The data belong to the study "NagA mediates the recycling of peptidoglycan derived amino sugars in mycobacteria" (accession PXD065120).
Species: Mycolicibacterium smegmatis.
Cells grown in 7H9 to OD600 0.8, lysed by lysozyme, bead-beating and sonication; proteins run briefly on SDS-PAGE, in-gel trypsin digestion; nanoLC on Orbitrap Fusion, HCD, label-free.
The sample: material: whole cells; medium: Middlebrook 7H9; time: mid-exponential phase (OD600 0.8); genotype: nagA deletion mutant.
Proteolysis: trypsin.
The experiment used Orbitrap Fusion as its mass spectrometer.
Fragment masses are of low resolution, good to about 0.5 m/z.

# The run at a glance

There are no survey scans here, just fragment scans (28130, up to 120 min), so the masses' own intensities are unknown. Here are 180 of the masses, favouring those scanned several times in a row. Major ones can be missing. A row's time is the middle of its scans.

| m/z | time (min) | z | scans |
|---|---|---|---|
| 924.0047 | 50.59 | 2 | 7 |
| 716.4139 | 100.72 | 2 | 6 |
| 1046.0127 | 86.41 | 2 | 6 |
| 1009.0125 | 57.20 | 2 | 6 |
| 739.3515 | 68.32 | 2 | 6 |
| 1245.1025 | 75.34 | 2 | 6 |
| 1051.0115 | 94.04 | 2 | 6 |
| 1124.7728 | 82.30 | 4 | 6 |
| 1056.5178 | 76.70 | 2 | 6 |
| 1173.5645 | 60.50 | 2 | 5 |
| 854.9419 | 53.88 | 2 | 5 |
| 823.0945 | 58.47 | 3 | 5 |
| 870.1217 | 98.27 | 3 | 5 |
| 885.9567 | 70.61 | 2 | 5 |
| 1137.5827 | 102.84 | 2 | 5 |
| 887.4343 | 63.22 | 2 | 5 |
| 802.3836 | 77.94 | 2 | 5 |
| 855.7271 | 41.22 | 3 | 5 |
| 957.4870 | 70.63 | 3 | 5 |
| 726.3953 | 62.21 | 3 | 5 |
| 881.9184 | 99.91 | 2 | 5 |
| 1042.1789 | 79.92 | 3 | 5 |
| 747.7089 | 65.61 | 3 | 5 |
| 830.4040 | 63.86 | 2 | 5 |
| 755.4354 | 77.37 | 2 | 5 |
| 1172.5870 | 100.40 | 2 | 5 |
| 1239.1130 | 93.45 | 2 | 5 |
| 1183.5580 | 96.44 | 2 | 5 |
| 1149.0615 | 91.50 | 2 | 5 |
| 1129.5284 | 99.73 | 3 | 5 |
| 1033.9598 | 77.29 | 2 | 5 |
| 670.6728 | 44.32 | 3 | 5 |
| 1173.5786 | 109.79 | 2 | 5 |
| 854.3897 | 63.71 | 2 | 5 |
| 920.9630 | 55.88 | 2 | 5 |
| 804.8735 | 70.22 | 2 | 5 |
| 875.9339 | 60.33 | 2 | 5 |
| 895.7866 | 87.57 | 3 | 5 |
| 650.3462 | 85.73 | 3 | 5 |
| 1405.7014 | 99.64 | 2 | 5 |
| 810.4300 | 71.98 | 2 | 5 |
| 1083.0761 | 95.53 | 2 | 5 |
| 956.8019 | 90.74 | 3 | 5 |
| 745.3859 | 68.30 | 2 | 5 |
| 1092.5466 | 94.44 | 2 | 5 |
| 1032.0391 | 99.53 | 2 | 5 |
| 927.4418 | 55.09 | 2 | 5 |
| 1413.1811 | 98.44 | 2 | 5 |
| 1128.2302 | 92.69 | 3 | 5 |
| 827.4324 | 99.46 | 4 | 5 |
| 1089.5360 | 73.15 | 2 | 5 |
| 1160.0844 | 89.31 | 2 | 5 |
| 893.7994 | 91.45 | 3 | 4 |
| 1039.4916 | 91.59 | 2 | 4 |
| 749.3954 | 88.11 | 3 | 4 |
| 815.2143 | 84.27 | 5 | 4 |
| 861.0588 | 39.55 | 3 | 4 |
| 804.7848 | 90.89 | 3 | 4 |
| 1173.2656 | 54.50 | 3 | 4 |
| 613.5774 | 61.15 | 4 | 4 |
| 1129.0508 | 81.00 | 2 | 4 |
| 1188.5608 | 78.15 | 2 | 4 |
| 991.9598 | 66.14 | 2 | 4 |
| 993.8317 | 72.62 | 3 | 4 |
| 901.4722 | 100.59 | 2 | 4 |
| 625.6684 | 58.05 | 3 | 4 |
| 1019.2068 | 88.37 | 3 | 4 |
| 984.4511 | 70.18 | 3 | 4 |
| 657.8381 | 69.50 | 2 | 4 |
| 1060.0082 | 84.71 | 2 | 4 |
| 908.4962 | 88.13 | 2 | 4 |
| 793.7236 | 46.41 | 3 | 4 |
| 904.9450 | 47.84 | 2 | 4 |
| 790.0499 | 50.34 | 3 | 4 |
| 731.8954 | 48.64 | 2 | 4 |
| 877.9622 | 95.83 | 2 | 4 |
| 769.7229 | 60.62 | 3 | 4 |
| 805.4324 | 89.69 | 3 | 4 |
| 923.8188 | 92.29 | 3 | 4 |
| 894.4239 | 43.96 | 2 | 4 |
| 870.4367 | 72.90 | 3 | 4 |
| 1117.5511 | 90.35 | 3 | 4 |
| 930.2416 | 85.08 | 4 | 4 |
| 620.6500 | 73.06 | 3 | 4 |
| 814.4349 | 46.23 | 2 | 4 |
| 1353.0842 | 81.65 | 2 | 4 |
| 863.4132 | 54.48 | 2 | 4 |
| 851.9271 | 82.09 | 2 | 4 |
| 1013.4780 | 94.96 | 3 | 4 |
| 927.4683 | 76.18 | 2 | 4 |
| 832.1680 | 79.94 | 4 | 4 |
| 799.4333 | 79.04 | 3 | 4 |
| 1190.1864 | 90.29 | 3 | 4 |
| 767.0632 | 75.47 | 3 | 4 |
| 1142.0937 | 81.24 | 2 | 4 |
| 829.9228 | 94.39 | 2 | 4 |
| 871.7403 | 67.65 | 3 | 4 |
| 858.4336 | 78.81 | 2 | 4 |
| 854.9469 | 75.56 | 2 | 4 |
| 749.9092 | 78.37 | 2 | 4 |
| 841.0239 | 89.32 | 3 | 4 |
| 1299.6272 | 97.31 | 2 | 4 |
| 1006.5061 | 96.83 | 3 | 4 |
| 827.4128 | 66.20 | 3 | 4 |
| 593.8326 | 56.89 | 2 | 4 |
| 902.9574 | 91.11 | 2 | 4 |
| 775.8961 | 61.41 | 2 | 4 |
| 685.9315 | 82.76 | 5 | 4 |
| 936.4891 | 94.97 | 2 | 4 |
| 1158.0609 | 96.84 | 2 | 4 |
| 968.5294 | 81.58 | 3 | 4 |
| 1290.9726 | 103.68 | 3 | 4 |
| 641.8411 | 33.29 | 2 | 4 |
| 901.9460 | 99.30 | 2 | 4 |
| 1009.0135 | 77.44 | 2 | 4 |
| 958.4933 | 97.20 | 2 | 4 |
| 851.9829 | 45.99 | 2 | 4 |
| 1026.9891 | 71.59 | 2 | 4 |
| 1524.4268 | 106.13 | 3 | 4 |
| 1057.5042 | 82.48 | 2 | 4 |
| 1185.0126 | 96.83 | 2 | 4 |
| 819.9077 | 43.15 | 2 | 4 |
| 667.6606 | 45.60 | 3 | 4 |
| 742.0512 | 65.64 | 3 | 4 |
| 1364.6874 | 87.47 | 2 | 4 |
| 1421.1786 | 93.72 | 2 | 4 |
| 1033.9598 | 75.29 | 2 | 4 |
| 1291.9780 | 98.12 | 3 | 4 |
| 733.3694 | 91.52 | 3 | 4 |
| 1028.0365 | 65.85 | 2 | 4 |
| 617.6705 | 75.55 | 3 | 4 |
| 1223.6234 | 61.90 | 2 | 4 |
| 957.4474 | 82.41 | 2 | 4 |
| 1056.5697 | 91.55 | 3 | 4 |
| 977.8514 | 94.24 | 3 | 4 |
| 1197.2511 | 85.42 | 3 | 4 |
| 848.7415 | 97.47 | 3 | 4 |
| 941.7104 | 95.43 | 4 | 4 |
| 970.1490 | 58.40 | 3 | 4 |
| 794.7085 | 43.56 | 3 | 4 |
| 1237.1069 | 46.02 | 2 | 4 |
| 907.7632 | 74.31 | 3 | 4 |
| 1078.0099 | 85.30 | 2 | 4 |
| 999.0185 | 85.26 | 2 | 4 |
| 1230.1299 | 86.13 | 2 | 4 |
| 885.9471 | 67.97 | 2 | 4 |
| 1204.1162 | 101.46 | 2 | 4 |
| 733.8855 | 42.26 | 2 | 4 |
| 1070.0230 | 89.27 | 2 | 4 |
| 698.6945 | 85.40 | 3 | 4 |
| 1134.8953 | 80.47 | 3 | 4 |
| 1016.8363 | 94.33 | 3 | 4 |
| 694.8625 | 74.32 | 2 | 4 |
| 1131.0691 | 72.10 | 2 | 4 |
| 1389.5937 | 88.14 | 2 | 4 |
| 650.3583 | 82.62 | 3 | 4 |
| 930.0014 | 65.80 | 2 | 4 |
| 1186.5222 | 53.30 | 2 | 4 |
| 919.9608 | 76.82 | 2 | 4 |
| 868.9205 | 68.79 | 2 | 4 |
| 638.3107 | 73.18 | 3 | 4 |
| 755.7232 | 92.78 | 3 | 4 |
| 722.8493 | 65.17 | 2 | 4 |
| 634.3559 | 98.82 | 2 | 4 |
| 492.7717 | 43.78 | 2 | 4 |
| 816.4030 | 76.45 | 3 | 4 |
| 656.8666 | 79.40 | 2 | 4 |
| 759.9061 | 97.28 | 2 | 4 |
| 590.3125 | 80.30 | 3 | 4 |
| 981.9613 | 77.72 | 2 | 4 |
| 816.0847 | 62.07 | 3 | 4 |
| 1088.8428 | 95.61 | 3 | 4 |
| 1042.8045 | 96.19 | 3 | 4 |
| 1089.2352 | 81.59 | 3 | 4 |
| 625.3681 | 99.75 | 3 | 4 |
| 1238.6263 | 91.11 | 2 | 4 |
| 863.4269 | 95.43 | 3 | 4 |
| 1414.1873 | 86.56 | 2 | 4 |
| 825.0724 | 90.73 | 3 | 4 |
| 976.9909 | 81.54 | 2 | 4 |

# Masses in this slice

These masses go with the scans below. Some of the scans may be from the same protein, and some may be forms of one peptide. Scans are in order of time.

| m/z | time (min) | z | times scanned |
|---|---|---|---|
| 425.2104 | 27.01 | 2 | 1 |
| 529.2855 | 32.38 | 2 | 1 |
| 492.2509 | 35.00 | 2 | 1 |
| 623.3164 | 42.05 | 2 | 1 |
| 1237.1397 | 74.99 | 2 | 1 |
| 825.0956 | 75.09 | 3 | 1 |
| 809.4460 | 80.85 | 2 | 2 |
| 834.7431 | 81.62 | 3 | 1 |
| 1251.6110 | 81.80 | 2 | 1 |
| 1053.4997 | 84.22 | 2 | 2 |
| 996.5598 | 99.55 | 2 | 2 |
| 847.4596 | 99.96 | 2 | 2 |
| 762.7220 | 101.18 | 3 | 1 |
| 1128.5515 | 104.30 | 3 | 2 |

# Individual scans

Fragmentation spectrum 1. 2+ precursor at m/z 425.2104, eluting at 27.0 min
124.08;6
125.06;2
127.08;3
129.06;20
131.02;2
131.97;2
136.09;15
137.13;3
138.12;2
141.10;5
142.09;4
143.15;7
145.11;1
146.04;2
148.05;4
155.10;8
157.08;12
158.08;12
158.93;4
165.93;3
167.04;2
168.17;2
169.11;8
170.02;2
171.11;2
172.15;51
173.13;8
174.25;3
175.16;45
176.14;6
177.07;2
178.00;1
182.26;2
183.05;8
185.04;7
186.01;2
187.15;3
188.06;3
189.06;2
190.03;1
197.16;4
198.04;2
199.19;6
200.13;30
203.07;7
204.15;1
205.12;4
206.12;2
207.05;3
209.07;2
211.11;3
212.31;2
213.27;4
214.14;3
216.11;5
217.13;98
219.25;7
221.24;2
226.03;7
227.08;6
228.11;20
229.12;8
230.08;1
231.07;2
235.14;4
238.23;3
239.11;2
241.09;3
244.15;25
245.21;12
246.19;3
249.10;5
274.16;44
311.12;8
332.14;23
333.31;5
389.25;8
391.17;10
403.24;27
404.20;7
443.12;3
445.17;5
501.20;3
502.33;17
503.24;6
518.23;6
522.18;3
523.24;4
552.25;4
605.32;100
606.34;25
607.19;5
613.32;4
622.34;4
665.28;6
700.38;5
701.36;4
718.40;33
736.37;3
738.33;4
Fragment annotation: 157.08 (y1-H2O), 158.08 (y1-NH3), 175.16 (y1), 217.13 (a2), 228.11 (b2-NH3), 274.16 (y2), 332.14 (b3), 403.24 (y3), 404.20 (y3 isotope), 518.23 (y4), 605.32 (y5), 606.34 (y5 isotope), 700.38 (y6-H2O), 718.40 (y6)
Peptide: MLSDEVR (prob. 99%)

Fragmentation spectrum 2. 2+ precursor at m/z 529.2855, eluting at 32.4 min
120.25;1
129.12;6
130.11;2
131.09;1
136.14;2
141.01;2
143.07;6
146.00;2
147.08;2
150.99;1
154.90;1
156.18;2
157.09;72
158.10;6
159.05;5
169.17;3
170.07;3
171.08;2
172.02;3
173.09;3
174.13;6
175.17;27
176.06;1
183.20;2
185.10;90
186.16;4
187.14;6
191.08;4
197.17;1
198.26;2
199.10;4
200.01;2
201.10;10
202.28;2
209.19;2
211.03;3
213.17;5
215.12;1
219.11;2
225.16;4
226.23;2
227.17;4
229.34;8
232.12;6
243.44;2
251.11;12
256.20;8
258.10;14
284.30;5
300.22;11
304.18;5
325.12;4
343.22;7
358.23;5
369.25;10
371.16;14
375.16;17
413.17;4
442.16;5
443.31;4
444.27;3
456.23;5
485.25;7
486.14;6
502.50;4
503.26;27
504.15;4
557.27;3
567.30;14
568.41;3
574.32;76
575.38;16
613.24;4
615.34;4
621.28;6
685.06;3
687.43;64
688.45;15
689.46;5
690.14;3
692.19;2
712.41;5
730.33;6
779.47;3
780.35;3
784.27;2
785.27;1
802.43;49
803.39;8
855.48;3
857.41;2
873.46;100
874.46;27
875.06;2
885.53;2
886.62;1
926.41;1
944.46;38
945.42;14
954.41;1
Fragment annotation: 157.09 (a2 or y1-H2O), 175.17 (y1), 185.10 (b2), 256.20 (b3), 304.18 (y2), 343.22 (a4), 358.23 (y3-NH3), 371.16 (b4), 375.16 (y3), 485.25 (y4-H2O), 503.26 (y4), 504.15 (y4 isotope), 557.27 (y5-NH3), 574.32 (y5), 575.38 (y5 isotope), 687.43 (y6), 688.45 (y6 isotope), 802.43 (y7), 803.39 (y7 isotope), 873.46 (y8), 874.46 (y8 isotope), 944.46 (y9), 945.42 (y9 isotope)
Peptide: LAADLAQAER (prob. 99%)

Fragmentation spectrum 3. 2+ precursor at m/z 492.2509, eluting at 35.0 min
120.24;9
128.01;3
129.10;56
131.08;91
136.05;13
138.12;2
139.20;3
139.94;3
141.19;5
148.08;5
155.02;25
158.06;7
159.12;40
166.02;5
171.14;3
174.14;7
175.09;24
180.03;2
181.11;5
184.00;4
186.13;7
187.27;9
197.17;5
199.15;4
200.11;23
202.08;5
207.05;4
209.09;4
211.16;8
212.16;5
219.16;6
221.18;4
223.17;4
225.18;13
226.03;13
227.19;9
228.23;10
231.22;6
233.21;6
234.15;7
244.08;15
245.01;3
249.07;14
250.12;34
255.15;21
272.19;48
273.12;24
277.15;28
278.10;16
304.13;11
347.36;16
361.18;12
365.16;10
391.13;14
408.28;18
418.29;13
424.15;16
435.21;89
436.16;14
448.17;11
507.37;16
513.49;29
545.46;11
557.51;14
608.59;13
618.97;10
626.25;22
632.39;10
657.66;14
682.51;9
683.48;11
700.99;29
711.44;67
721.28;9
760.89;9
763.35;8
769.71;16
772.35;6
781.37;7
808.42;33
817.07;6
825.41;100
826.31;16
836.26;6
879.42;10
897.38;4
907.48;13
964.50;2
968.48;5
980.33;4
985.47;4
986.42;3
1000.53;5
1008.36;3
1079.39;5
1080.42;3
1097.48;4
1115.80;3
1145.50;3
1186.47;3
Fragment annotation: 131.08 (a2), 136.05 (immonium Y), 141.19 (b2-H2O), 158.06 (y1-NH3), 159.12 (b2), 175.09 (y1), 255.15 (b3-H2O or y2-NH3), 272.19 (y2), 273.12 (b3), 418.29 (y3-NH3 or b4-H2O), 435.21 (y3), 711.44 (y5), 781.37 (a7), 808.42 (y6-NH3), 825.41 (y6), 826.31 (y6 isotope), 879.42 (y7-NH3)
Peptide: SANYLYPR (prob. 99%)

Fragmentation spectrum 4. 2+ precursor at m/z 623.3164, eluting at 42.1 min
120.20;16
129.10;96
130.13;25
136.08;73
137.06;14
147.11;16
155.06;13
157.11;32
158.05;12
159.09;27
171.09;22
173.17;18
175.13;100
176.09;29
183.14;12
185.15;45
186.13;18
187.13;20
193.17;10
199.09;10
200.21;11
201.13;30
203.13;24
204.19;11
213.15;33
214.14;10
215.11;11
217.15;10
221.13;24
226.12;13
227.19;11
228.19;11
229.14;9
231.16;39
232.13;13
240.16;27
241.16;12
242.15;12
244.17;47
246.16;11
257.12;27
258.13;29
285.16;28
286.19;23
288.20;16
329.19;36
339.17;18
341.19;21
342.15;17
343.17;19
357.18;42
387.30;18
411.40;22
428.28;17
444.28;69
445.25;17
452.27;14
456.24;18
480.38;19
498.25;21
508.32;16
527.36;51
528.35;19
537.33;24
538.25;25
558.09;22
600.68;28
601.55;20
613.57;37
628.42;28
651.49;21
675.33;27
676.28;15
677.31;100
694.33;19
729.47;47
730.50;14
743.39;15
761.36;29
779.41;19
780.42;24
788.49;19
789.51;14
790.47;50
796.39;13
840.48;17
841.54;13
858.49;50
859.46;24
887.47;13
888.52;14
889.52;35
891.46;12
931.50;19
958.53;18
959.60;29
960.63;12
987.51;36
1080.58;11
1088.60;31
Fragment annotation: 129.10 (b2), 157.11 (y1-H2O), 175.13 (y1), 226.12 (b3-H2O), 244.17 (b3), 329.19 (a4), 339.17 (b4-H2O or y6++), 357.18 (b4), 428.28 (a5), 456.24 (b5), 677.31 (y6), 790.47 (y7), 889.52 (y8)
Peptide: AGDIVLPGSC(cam)TR (prob. 90%)

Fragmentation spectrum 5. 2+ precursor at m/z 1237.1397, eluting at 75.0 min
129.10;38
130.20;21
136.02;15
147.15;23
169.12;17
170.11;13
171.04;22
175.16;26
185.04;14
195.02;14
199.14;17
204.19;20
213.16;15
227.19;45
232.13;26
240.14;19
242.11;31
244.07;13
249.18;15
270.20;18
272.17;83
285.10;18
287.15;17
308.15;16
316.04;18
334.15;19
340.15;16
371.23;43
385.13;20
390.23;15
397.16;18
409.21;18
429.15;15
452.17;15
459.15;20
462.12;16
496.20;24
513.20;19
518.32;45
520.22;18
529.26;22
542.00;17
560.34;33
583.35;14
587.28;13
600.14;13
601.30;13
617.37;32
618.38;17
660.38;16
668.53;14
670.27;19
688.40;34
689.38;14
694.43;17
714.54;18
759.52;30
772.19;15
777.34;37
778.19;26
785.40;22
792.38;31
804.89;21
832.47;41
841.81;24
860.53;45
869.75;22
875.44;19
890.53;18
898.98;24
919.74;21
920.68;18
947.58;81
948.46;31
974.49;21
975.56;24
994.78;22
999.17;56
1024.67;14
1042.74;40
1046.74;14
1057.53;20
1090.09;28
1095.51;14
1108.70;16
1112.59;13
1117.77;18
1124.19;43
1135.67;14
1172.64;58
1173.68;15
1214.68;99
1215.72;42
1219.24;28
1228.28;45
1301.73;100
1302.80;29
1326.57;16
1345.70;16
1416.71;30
Fragment annotation: 136.02 (immonium Y), 175.16 (y1), 199.14 (a2), 227.19 (b2), 272.17 (y2), 371.23 (y3), 390.23 (b3), 518.32 (y4), 560.34 (b5-H2O), 617.37 (y5), 688.40 (y6), 689.38 (y6 isotope), 759.52 (y7), 777.34 (y15++), 792.38 (b7), 860.53 (y8), 898.98 (y17++), 947.58 (y9), 948.46 (y9 isotope), 999.17 (y19++), 1042.74 (y20++), 1046.74 (y10), 1057.53 (b9), 1117.77 (y11), 1124.19 (y21++), 1172.64 (b10), 1173.68 (b10 isotope), 1214.68 (y12), 1215.72 (y12 isotope), 1228.28 (p-H2O++), 1301.73 (y13), 1302.80 (y13 isotope), 1416.71 (y14)
Peptide: ILYSTVDQHDSPAVSTAAVFVPR (prob. 99%)

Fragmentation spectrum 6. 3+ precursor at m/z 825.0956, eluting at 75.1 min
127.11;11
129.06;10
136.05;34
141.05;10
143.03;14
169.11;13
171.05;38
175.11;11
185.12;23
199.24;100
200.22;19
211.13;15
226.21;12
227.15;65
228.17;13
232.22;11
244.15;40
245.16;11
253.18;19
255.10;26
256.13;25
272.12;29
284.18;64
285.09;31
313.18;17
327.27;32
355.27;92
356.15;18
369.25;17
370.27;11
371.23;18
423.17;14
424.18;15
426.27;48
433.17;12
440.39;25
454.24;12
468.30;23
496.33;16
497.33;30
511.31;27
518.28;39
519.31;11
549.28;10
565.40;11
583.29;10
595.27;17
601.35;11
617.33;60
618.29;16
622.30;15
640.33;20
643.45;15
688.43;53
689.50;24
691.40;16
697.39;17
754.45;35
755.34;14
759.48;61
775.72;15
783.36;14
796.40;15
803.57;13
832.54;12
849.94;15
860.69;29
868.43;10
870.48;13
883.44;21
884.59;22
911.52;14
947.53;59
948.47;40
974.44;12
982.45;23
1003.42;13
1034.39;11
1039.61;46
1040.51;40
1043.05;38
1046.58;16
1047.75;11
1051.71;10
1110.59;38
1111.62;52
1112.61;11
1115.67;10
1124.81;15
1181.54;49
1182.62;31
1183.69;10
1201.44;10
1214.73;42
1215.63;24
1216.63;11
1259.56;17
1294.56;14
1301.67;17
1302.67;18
Same neutral mass as scan 5, at another charge and at about the same time. The peaks in common include that scan's y4, y5, y6, y7, y9, y10, y12 and y13.
Fragment annotation: 136.05 (immonium Y), 175.11 (y1), 199.24 (a2), 227.15 (b2), 272.12 (y2), 371.23 (y3), 518.28 (y4), 519.31 (y4 isotope), 617.33 (y5), 618.29 (y5 isotope), 688.43 (y6), 689.50 (y6 isotope), 759.48 (y7), 884.59 (b17-H2O++), 947.53 (y9), 1046.58 (y10), 1047.75 (y10 isotope), 1214.73 (y12), 1215.63 (y12 isotope), 1259.56 (b11), 1301.67 (y13), 1302.67 (y13 isotope)
Peptide: ILYSTVDQHDSPAVSTAAVFVPR (prob. 99%)

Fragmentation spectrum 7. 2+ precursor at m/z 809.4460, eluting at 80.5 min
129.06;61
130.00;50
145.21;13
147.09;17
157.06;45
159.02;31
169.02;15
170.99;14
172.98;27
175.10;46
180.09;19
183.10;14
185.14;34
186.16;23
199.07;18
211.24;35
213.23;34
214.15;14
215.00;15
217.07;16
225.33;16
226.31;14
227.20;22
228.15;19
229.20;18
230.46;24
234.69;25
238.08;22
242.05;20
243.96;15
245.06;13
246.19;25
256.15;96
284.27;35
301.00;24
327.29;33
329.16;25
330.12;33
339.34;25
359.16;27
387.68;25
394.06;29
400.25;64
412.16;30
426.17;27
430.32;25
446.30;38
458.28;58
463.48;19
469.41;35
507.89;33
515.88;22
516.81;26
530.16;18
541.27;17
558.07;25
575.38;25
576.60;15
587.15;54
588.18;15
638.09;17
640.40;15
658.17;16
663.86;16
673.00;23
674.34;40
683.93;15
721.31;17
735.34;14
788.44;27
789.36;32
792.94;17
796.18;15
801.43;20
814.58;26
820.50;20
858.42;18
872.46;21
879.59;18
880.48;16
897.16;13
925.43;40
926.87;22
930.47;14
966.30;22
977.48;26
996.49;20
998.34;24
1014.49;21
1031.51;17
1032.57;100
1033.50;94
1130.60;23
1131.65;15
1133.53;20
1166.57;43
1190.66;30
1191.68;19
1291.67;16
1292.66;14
Fragment annotation: 129.06 (a2), 147.09 (y1), 157.06 (b2), 238.08 (b3-H2O), 246.19 (y2), 256.15 (b3), 327.29 (b4), 359.16 (y3), 400.25 (a5), 446.30 (y4), 516.81 (y9++), 575.38 (y5), 674.34 (y6), 788.44 (y7), 1032.57 (y9), 1133.53 (y10), 1190.66 (y11), 1191.68 (y11 isotope), 1291.67 (y12), 1292.66 (y12 isotope)
Peptide: GVVATGTPFNVESIVK (prob. 99%)

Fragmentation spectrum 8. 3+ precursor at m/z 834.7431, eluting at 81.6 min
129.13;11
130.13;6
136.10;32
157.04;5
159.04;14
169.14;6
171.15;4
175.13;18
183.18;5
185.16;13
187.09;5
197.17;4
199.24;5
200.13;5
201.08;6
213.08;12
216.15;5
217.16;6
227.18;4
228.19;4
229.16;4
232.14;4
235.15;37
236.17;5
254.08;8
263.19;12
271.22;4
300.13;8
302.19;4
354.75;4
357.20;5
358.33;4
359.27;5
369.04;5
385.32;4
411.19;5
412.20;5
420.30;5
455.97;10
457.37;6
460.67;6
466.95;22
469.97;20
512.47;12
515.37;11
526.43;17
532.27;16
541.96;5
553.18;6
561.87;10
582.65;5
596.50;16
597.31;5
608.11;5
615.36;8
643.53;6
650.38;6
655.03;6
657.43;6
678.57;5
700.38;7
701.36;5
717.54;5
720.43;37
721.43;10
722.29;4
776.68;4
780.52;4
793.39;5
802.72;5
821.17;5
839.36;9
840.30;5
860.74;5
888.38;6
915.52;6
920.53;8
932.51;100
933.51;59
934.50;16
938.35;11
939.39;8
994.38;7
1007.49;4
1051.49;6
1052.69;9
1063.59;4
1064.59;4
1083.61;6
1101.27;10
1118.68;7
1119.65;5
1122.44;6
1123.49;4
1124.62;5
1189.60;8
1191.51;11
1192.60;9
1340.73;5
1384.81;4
Fragment annotation: 136.10 (immonium Y), 175.13 (y1), 235.15 (a2), 263.19 (b2), 271.22 (y2-NH3), 466.95 (y8++), 515.37 (y4-NH3), 532.27 (y4), 615.36 (y5-H2O), 657.43 (b12++), 720.43 (y6), 721.43 (y6 isotope), 780.52 (y15++), 839.36 (b7-NH3), 840.30 (b7-NH3 isotope), 932.51 (y8), 933.51 (y8 isotope), 1118.68 (y10), 1119.65 (y10 isotope), 1189.60 (y11)
Peptide: VYPDEDHSGTVLASVPDSTPFLR (prob. 90%)

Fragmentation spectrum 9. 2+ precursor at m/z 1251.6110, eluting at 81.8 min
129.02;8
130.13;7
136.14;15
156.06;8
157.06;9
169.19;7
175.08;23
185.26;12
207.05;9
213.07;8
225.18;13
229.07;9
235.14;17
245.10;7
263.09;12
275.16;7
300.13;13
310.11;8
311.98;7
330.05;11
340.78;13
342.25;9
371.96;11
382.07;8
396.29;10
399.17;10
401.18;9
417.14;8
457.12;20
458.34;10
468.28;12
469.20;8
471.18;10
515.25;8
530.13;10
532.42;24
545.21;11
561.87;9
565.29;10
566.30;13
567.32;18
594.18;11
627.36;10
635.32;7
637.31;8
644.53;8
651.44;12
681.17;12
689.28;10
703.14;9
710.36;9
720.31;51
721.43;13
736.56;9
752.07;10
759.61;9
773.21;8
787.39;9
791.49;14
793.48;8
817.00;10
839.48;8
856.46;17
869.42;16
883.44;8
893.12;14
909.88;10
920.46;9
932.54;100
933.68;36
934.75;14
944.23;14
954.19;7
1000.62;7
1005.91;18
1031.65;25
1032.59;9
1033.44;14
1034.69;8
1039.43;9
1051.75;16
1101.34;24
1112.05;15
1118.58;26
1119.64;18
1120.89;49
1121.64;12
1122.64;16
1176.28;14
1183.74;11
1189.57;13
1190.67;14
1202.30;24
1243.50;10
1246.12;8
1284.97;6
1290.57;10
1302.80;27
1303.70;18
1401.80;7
The same neutral mass as scan 8, at another charge and at about the same time. Recurring here: that scan's b2, y1, y4, y6, y8, y10 and y11.
Fragment annotation: 136.14 (immonium Y), 157.06 (y1-H2O), 175.08 (y1), 235.14 (a2), 245.10 (b2-H2O), 263.09 (b2), 342.25 (b3-H2O), 457.12 (b4-H2O), 532.42 (y4), 720.31 (y6), 721.43 (y6 isotope), 752.07 (y14++), 856.46 (b7), 932.54 (y8), 933.68 (y8 isotope), 1000.62 (b9), 1031.65 (y9), 1032.59 (y9 isotope), 1034.69 (b20++), 1101.34 (b10), 1118.58 (y10), 1119.64 (y10 isotope), 1120.89 (y21++), 1189.57 (y11), 1202.30 (y22++), 1302.80 (y12), 1303.70 (y12 isotope), 1401.80 (y13)
Peptide: VYPDEDHSGTVLASVPDSTPFLR (prob. 99%)

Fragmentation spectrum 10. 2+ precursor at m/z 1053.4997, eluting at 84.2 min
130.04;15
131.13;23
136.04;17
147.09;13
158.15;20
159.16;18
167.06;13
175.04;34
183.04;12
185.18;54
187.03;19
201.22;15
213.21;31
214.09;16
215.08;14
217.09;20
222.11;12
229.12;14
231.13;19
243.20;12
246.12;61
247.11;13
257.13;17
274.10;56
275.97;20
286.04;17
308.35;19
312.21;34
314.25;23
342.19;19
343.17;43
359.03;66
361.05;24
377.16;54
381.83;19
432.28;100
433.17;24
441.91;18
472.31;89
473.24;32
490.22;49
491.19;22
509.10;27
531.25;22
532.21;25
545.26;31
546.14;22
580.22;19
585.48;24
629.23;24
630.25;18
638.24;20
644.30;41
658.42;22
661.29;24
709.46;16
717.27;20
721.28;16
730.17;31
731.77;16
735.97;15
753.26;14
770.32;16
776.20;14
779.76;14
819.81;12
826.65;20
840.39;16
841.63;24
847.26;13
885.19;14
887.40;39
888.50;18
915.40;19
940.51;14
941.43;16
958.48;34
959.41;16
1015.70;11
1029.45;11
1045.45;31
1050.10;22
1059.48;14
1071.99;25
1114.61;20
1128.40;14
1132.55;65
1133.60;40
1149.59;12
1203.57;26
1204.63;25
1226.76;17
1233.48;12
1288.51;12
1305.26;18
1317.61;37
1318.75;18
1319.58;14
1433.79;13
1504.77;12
Fragment annotation: 175.04 (y1), 229.12 (y2-NH3), 246.12 (y2 or a2), 274.10 (b2), 361.05 (a3), 432.28 (y4), 433.17 (y4 isotope), 490.22 (b4), 491.19 (b4 isotope), 545.26 (y5), 644.30 (y6), 887.40 (y8), 888.50 (y8 isotope), 940.51 (y9-H2O), 941.43 (y9-NH3), 958.48 (y9), 959.41 (y9 isotope), 1045.45 (y10), 1132.55 (y11), 1133.60 (y11 isotope), 1203.57 (y12), 1204.63 (y12 isotope), 1317.61 (y13), 1318.75 (y13 isotope)
Peptide: LC(cam)DTIADNASSAGWVLGEAR (prob. 99%)

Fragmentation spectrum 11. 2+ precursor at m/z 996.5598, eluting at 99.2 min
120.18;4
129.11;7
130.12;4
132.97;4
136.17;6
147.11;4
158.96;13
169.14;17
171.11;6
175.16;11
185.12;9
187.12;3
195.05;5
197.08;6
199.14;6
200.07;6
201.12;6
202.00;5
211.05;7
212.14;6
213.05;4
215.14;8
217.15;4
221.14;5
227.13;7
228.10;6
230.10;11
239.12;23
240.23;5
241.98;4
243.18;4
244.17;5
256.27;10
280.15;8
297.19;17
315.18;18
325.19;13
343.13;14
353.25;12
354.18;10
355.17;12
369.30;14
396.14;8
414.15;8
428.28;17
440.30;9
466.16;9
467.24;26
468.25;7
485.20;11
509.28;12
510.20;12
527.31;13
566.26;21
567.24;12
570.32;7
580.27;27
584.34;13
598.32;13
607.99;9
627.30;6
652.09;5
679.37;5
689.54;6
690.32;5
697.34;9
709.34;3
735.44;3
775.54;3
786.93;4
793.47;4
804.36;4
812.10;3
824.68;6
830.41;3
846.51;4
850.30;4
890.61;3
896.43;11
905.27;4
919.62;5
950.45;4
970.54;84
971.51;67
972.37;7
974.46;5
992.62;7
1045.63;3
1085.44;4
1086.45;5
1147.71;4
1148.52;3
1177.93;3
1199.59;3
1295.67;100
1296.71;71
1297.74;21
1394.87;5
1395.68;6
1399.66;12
Fragment annotation: 129.11 (b2), 175.16 (y1), 230.10 (b3), 315.18 (a4), 325.19 (b4-H2O), 343.13 (b4), 414.15 (y4-H2O), 428.28 (a5), 485.20 (y5-H2O), 509.28 (b6-H2O), 527.31 (b6), 570.32 (a7), 580.27 (b7-H2O), 584.34 (y6-H2O), 598.32 (b7), 679.37 (b8-H2O), 697.34 (b8), 970.54 (y10), 971.51 (y10 isotope), 1085.44 (y11), 1295.67 (y13), 1296.71 (y13 isotope), 1394.87 (y14)
Peptide: AGTLIAAVPLDPALSVAGAER (prob. 98%)

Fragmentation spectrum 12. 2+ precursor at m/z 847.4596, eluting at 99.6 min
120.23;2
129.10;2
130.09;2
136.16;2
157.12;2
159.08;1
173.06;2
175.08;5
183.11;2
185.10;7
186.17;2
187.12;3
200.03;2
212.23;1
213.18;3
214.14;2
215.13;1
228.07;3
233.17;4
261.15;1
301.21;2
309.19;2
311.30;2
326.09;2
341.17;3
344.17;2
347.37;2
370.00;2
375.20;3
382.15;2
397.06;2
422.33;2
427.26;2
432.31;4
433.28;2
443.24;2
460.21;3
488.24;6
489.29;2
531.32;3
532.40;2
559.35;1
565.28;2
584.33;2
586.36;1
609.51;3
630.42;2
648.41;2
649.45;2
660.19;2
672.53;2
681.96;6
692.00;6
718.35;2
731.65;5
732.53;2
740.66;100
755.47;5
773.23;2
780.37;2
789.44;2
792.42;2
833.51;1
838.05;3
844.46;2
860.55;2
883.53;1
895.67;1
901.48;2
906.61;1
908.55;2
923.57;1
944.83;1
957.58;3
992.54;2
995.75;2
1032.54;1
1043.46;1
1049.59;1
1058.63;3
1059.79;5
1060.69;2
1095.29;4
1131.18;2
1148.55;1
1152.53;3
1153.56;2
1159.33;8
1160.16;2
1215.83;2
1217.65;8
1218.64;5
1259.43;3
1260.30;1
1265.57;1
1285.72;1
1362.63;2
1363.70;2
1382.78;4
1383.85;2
Fragment annotation: 157.12 (y1-H2O), 175.08 (y1), 187.12 (a2), 341.17 (y3-H2O), 488.24 (y4), 489.29 (y4 isotope), 692.00 (y12++), 740.66 (y13++), 844.46 (y7), 957.58 (y8), 1058.63 (y9), 1382.78 (y12), 1383.85 (y12 isotope)
Peptide: DVPPNLTLQLDEALR (prob. 99%)

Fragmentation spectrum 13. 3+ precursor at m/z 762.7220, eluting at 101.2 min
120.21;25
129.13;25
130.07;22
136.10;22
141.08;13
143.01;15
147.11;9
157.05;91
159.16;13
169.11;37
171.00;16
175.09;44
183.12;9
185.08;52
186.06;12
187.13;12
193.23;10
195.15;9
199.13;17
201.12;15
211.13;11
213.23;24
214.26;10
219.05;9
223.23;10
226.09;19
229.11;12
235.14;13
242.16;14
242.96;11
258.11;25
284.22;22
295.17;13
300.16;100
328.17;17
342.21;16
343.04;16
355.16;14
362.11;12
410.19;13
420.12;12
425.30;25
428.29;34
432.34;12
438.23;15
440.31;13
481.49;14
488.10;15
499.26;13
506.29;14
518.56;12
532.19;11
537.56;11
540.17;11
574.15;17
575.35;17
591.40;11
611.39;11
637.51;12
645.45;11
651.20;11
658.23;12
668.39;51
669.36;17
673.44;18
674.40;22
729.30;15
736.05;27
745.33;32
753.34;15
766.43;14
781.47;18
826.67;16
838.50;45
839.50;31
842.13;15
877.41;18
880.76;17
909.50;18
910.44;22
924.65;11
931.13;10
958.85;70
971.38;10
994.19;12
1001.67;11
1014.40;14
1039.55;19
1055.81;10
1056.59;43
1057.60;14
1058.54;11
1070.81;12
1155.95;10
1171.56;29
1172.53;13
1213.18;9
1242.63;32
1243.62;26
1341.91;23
Fragment annotation: 120.21 (immonium F), 157.05 (a2 or y1-H2O), 175.09 (y1), 185.08 (b2), 300.16 (b3), 425.30 (y3), 506.29 (y4-H2O), 611.39 (y5), 668.39 (y6), 669.36 (y6 isotope), 745.33 (y14++), 753.34 (b16++), 781.47 (y7), 838.50 (y8), 839.50 (y8 isotope), 909.50 (y9), 910.44 (y18++), 958.85 (y19++), 994.19 (y20++), 1039.55 (y10-NH3), 1056.59 (y10), 1057.60 (y10 isotope), 1171.56 (y11), 1172.53 (y11 isotope), 1242.63 (y12), 1243.62 (y12 isotope)
Peptide: AIDAPAGSDFVADFAGLGSVHLR (prob. 99%)

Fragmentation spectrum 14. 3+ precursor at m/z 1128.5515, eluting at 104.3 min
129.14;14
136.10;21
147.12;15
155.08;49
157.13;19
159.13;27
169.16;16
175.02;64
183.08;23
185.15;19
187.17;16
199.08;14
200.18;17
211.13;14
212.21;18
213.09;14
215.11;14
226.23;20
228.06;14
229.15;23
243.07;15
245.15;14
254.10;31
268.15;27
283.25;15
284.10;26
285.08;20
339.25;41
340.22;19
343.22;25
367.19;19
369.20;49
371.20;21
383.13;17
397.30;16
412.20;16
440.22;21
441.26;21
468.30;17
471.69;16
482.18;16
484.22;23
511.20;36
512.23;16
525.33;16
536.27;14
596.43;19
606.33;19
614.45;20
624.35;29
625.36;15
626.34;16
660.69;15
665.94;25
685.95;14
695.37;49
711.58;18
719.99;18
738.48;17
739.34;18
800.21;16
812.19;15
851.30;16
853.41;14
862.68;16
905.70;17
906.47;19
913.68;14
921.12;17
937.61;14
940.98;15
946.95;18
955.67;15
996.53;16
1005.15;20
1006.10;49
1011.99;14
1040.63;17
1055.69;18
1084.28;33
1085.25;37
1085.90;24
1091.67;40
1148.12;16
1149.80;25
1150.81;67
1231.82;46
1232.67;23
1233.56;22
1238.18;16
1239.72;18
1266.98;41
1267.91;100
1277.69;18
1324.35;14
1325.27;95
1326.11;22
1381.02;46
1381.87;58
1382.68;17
Fragment annotation: 136.10 (immonium Y), 157.13 (y1-H2O), 175.02 (y1), 183.08 (a2), 211.13 (b2), 268.15 (b3), 367.19 (b4), 482.18 (b5), 606.33 (y5 or b7-H2O), 624.35 (b7), 625.36 (b7 isotope), 940.98 (b19++), 1005.15 (y18++), 1055.69 (y19++), 1084.28 (y20++), 1149.80 (y21++), 1266.98 (y23++), 1324.35 (y24++), 1381.02 (y25++)
Peptide: LPGVDAALDAYMGTPTSGYDRPIFLGVGMQDR (prob. 99%)

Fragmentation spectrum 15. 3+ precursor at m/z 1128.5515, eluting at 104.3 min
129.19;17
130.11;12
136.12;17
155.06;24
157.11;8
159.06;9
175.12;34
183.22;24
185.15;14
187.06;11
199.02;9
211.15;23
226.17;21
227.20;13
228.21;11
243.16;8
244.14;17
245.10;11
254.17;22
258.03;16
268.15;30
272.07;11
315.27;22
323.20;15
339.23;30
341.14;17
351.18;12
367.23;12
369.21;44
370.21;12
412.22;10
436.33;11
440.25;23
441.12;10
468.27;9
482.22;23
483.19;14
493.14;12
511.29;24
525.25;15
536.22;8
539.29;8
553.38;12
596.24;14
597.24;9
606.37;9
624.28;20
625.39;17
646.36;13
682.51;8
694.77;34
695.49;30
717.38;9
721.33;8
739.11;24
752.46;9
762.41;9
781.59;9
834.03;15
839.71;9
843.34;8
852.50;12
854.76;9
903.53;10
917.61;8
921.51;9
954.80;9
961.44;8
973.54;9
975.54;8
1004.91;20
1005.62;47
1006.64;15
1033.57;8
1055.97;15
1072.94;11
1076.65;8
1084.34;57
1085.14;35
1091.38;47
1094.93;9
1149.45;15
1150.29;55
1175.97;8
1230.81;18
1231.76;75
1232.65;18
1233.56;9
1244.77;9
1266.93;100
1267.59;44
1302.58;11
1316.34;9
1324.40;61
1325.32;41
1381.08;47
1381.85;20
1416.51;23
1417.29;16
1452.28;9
The same precursor as scan 14 and at about the same time. Recurring here: that scan's b7, y1, y18++, y20++, y21++, y23++, y24++ and y25++.
Fragment annotation: 136.12 (immonium Y), 157.11 (y1-H2O), 175.12 (y1), 183.22 (a2), 211.15 (b2), 268.15 (b3), 367.23 (b4), 369.21 (b8++), 482.22 (b5), 553.38 (b6), 606.37 (y5 or b7-H2O), 624.28 (b7), 694.77 (y12++), 762.41 (y7), 834.03 (y14++), 852.50 (b9), 1004.91 (y18++), 1076.65 (b21++), 1084.34 (y20++), 1149.45 (y21++), 1266.93 (y23++), 1324.40 (y24++), 1381.08 (y25++), 1416.51 (y26++)
Peptide: LPGVDAALDAYMGTPTSGYDRPIFLGVGMQDR (prob. 99%)

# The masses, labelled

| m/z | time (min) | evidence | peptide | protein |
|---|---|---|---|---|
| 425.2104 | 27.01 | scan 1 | MLSDEVR | 2-keto-4-pentenoate hydratase (A0R4S8) |
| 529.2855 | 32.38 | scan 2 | LAADLAQAER | 2-keto-4-pentenoate hydratase (A0R4S8) |
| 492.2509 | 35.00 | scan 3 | SANYLYPR | 2-keto-4-pentenoate hydratase (A0R4S8) |
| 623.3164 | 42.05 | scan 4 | AGDIVLPGSC(cam)TR | 2-keto-4-pentenoate hydratase (A0R4S8) |
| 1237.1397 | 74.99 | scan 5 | ILYSTVDQHDSPAVSTAAVFVPR | Secretory lipase (I7G6E2) |
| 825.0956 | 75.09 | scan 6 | ILYSTVDQHDSPAVSTAAVFVPR | Secretory lipase (I7G6E2) |
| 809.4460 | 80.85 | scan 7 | GVVATGTPFNVESIVK | Secretory lipase (I7G6E2) |
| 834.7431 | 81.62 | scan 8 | VYPDEDHSGTVLASVPDSTPFLR | Secretory lipase (I7G6E2) |
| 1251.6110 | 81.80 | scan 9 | VYPDEDHSGTVLASVPDSTPFLR | Secretory lipase (I7G6E2) |
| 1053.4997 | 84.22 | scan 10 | LC(cam)DTIADNASSAGWVLGEAR | 2-keto-4-pentenoate hydratase (A0R4S8) |
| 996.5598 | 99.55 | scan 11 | AGTLIAAVPLDPALSVAGAER | Secretory lipase (I7G6E2) |
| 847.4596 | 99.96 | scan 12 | DVPPNLTLQLDEALR | Secretory lipase (I7G6E2) |
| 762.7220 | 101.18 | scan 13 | AIDAPAGSDFVADFAGLGSVHLR | 2-keto-4-pentenoate hydratase (A0R4S8) |
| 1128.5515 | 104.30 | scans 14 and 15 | LPGVDAALDAYMGTPTSGYDRPIFLGVGMQDR | Secretory lipase (I7G6E2) |

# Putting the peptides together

- Scans 1, 2, 3, 4, 10 and 13: 6 peptides of 2-keto-4-pentenoate hydratase (MSMEG_5940, A0R4S8). These scans cover residues 1-7, 10-19, 97-104, 152-171 and 225-259 of its 261 residues.
- Scans 5, 6, 7, 8, 9, 11, 12, 14 and 15: 6 peptides of Secretory lipase (MSMEI_2321, I7G6E2). These scans cover residues 48-68, 72-94, 219-234, 313-359 and 369-391 of its 397 residues.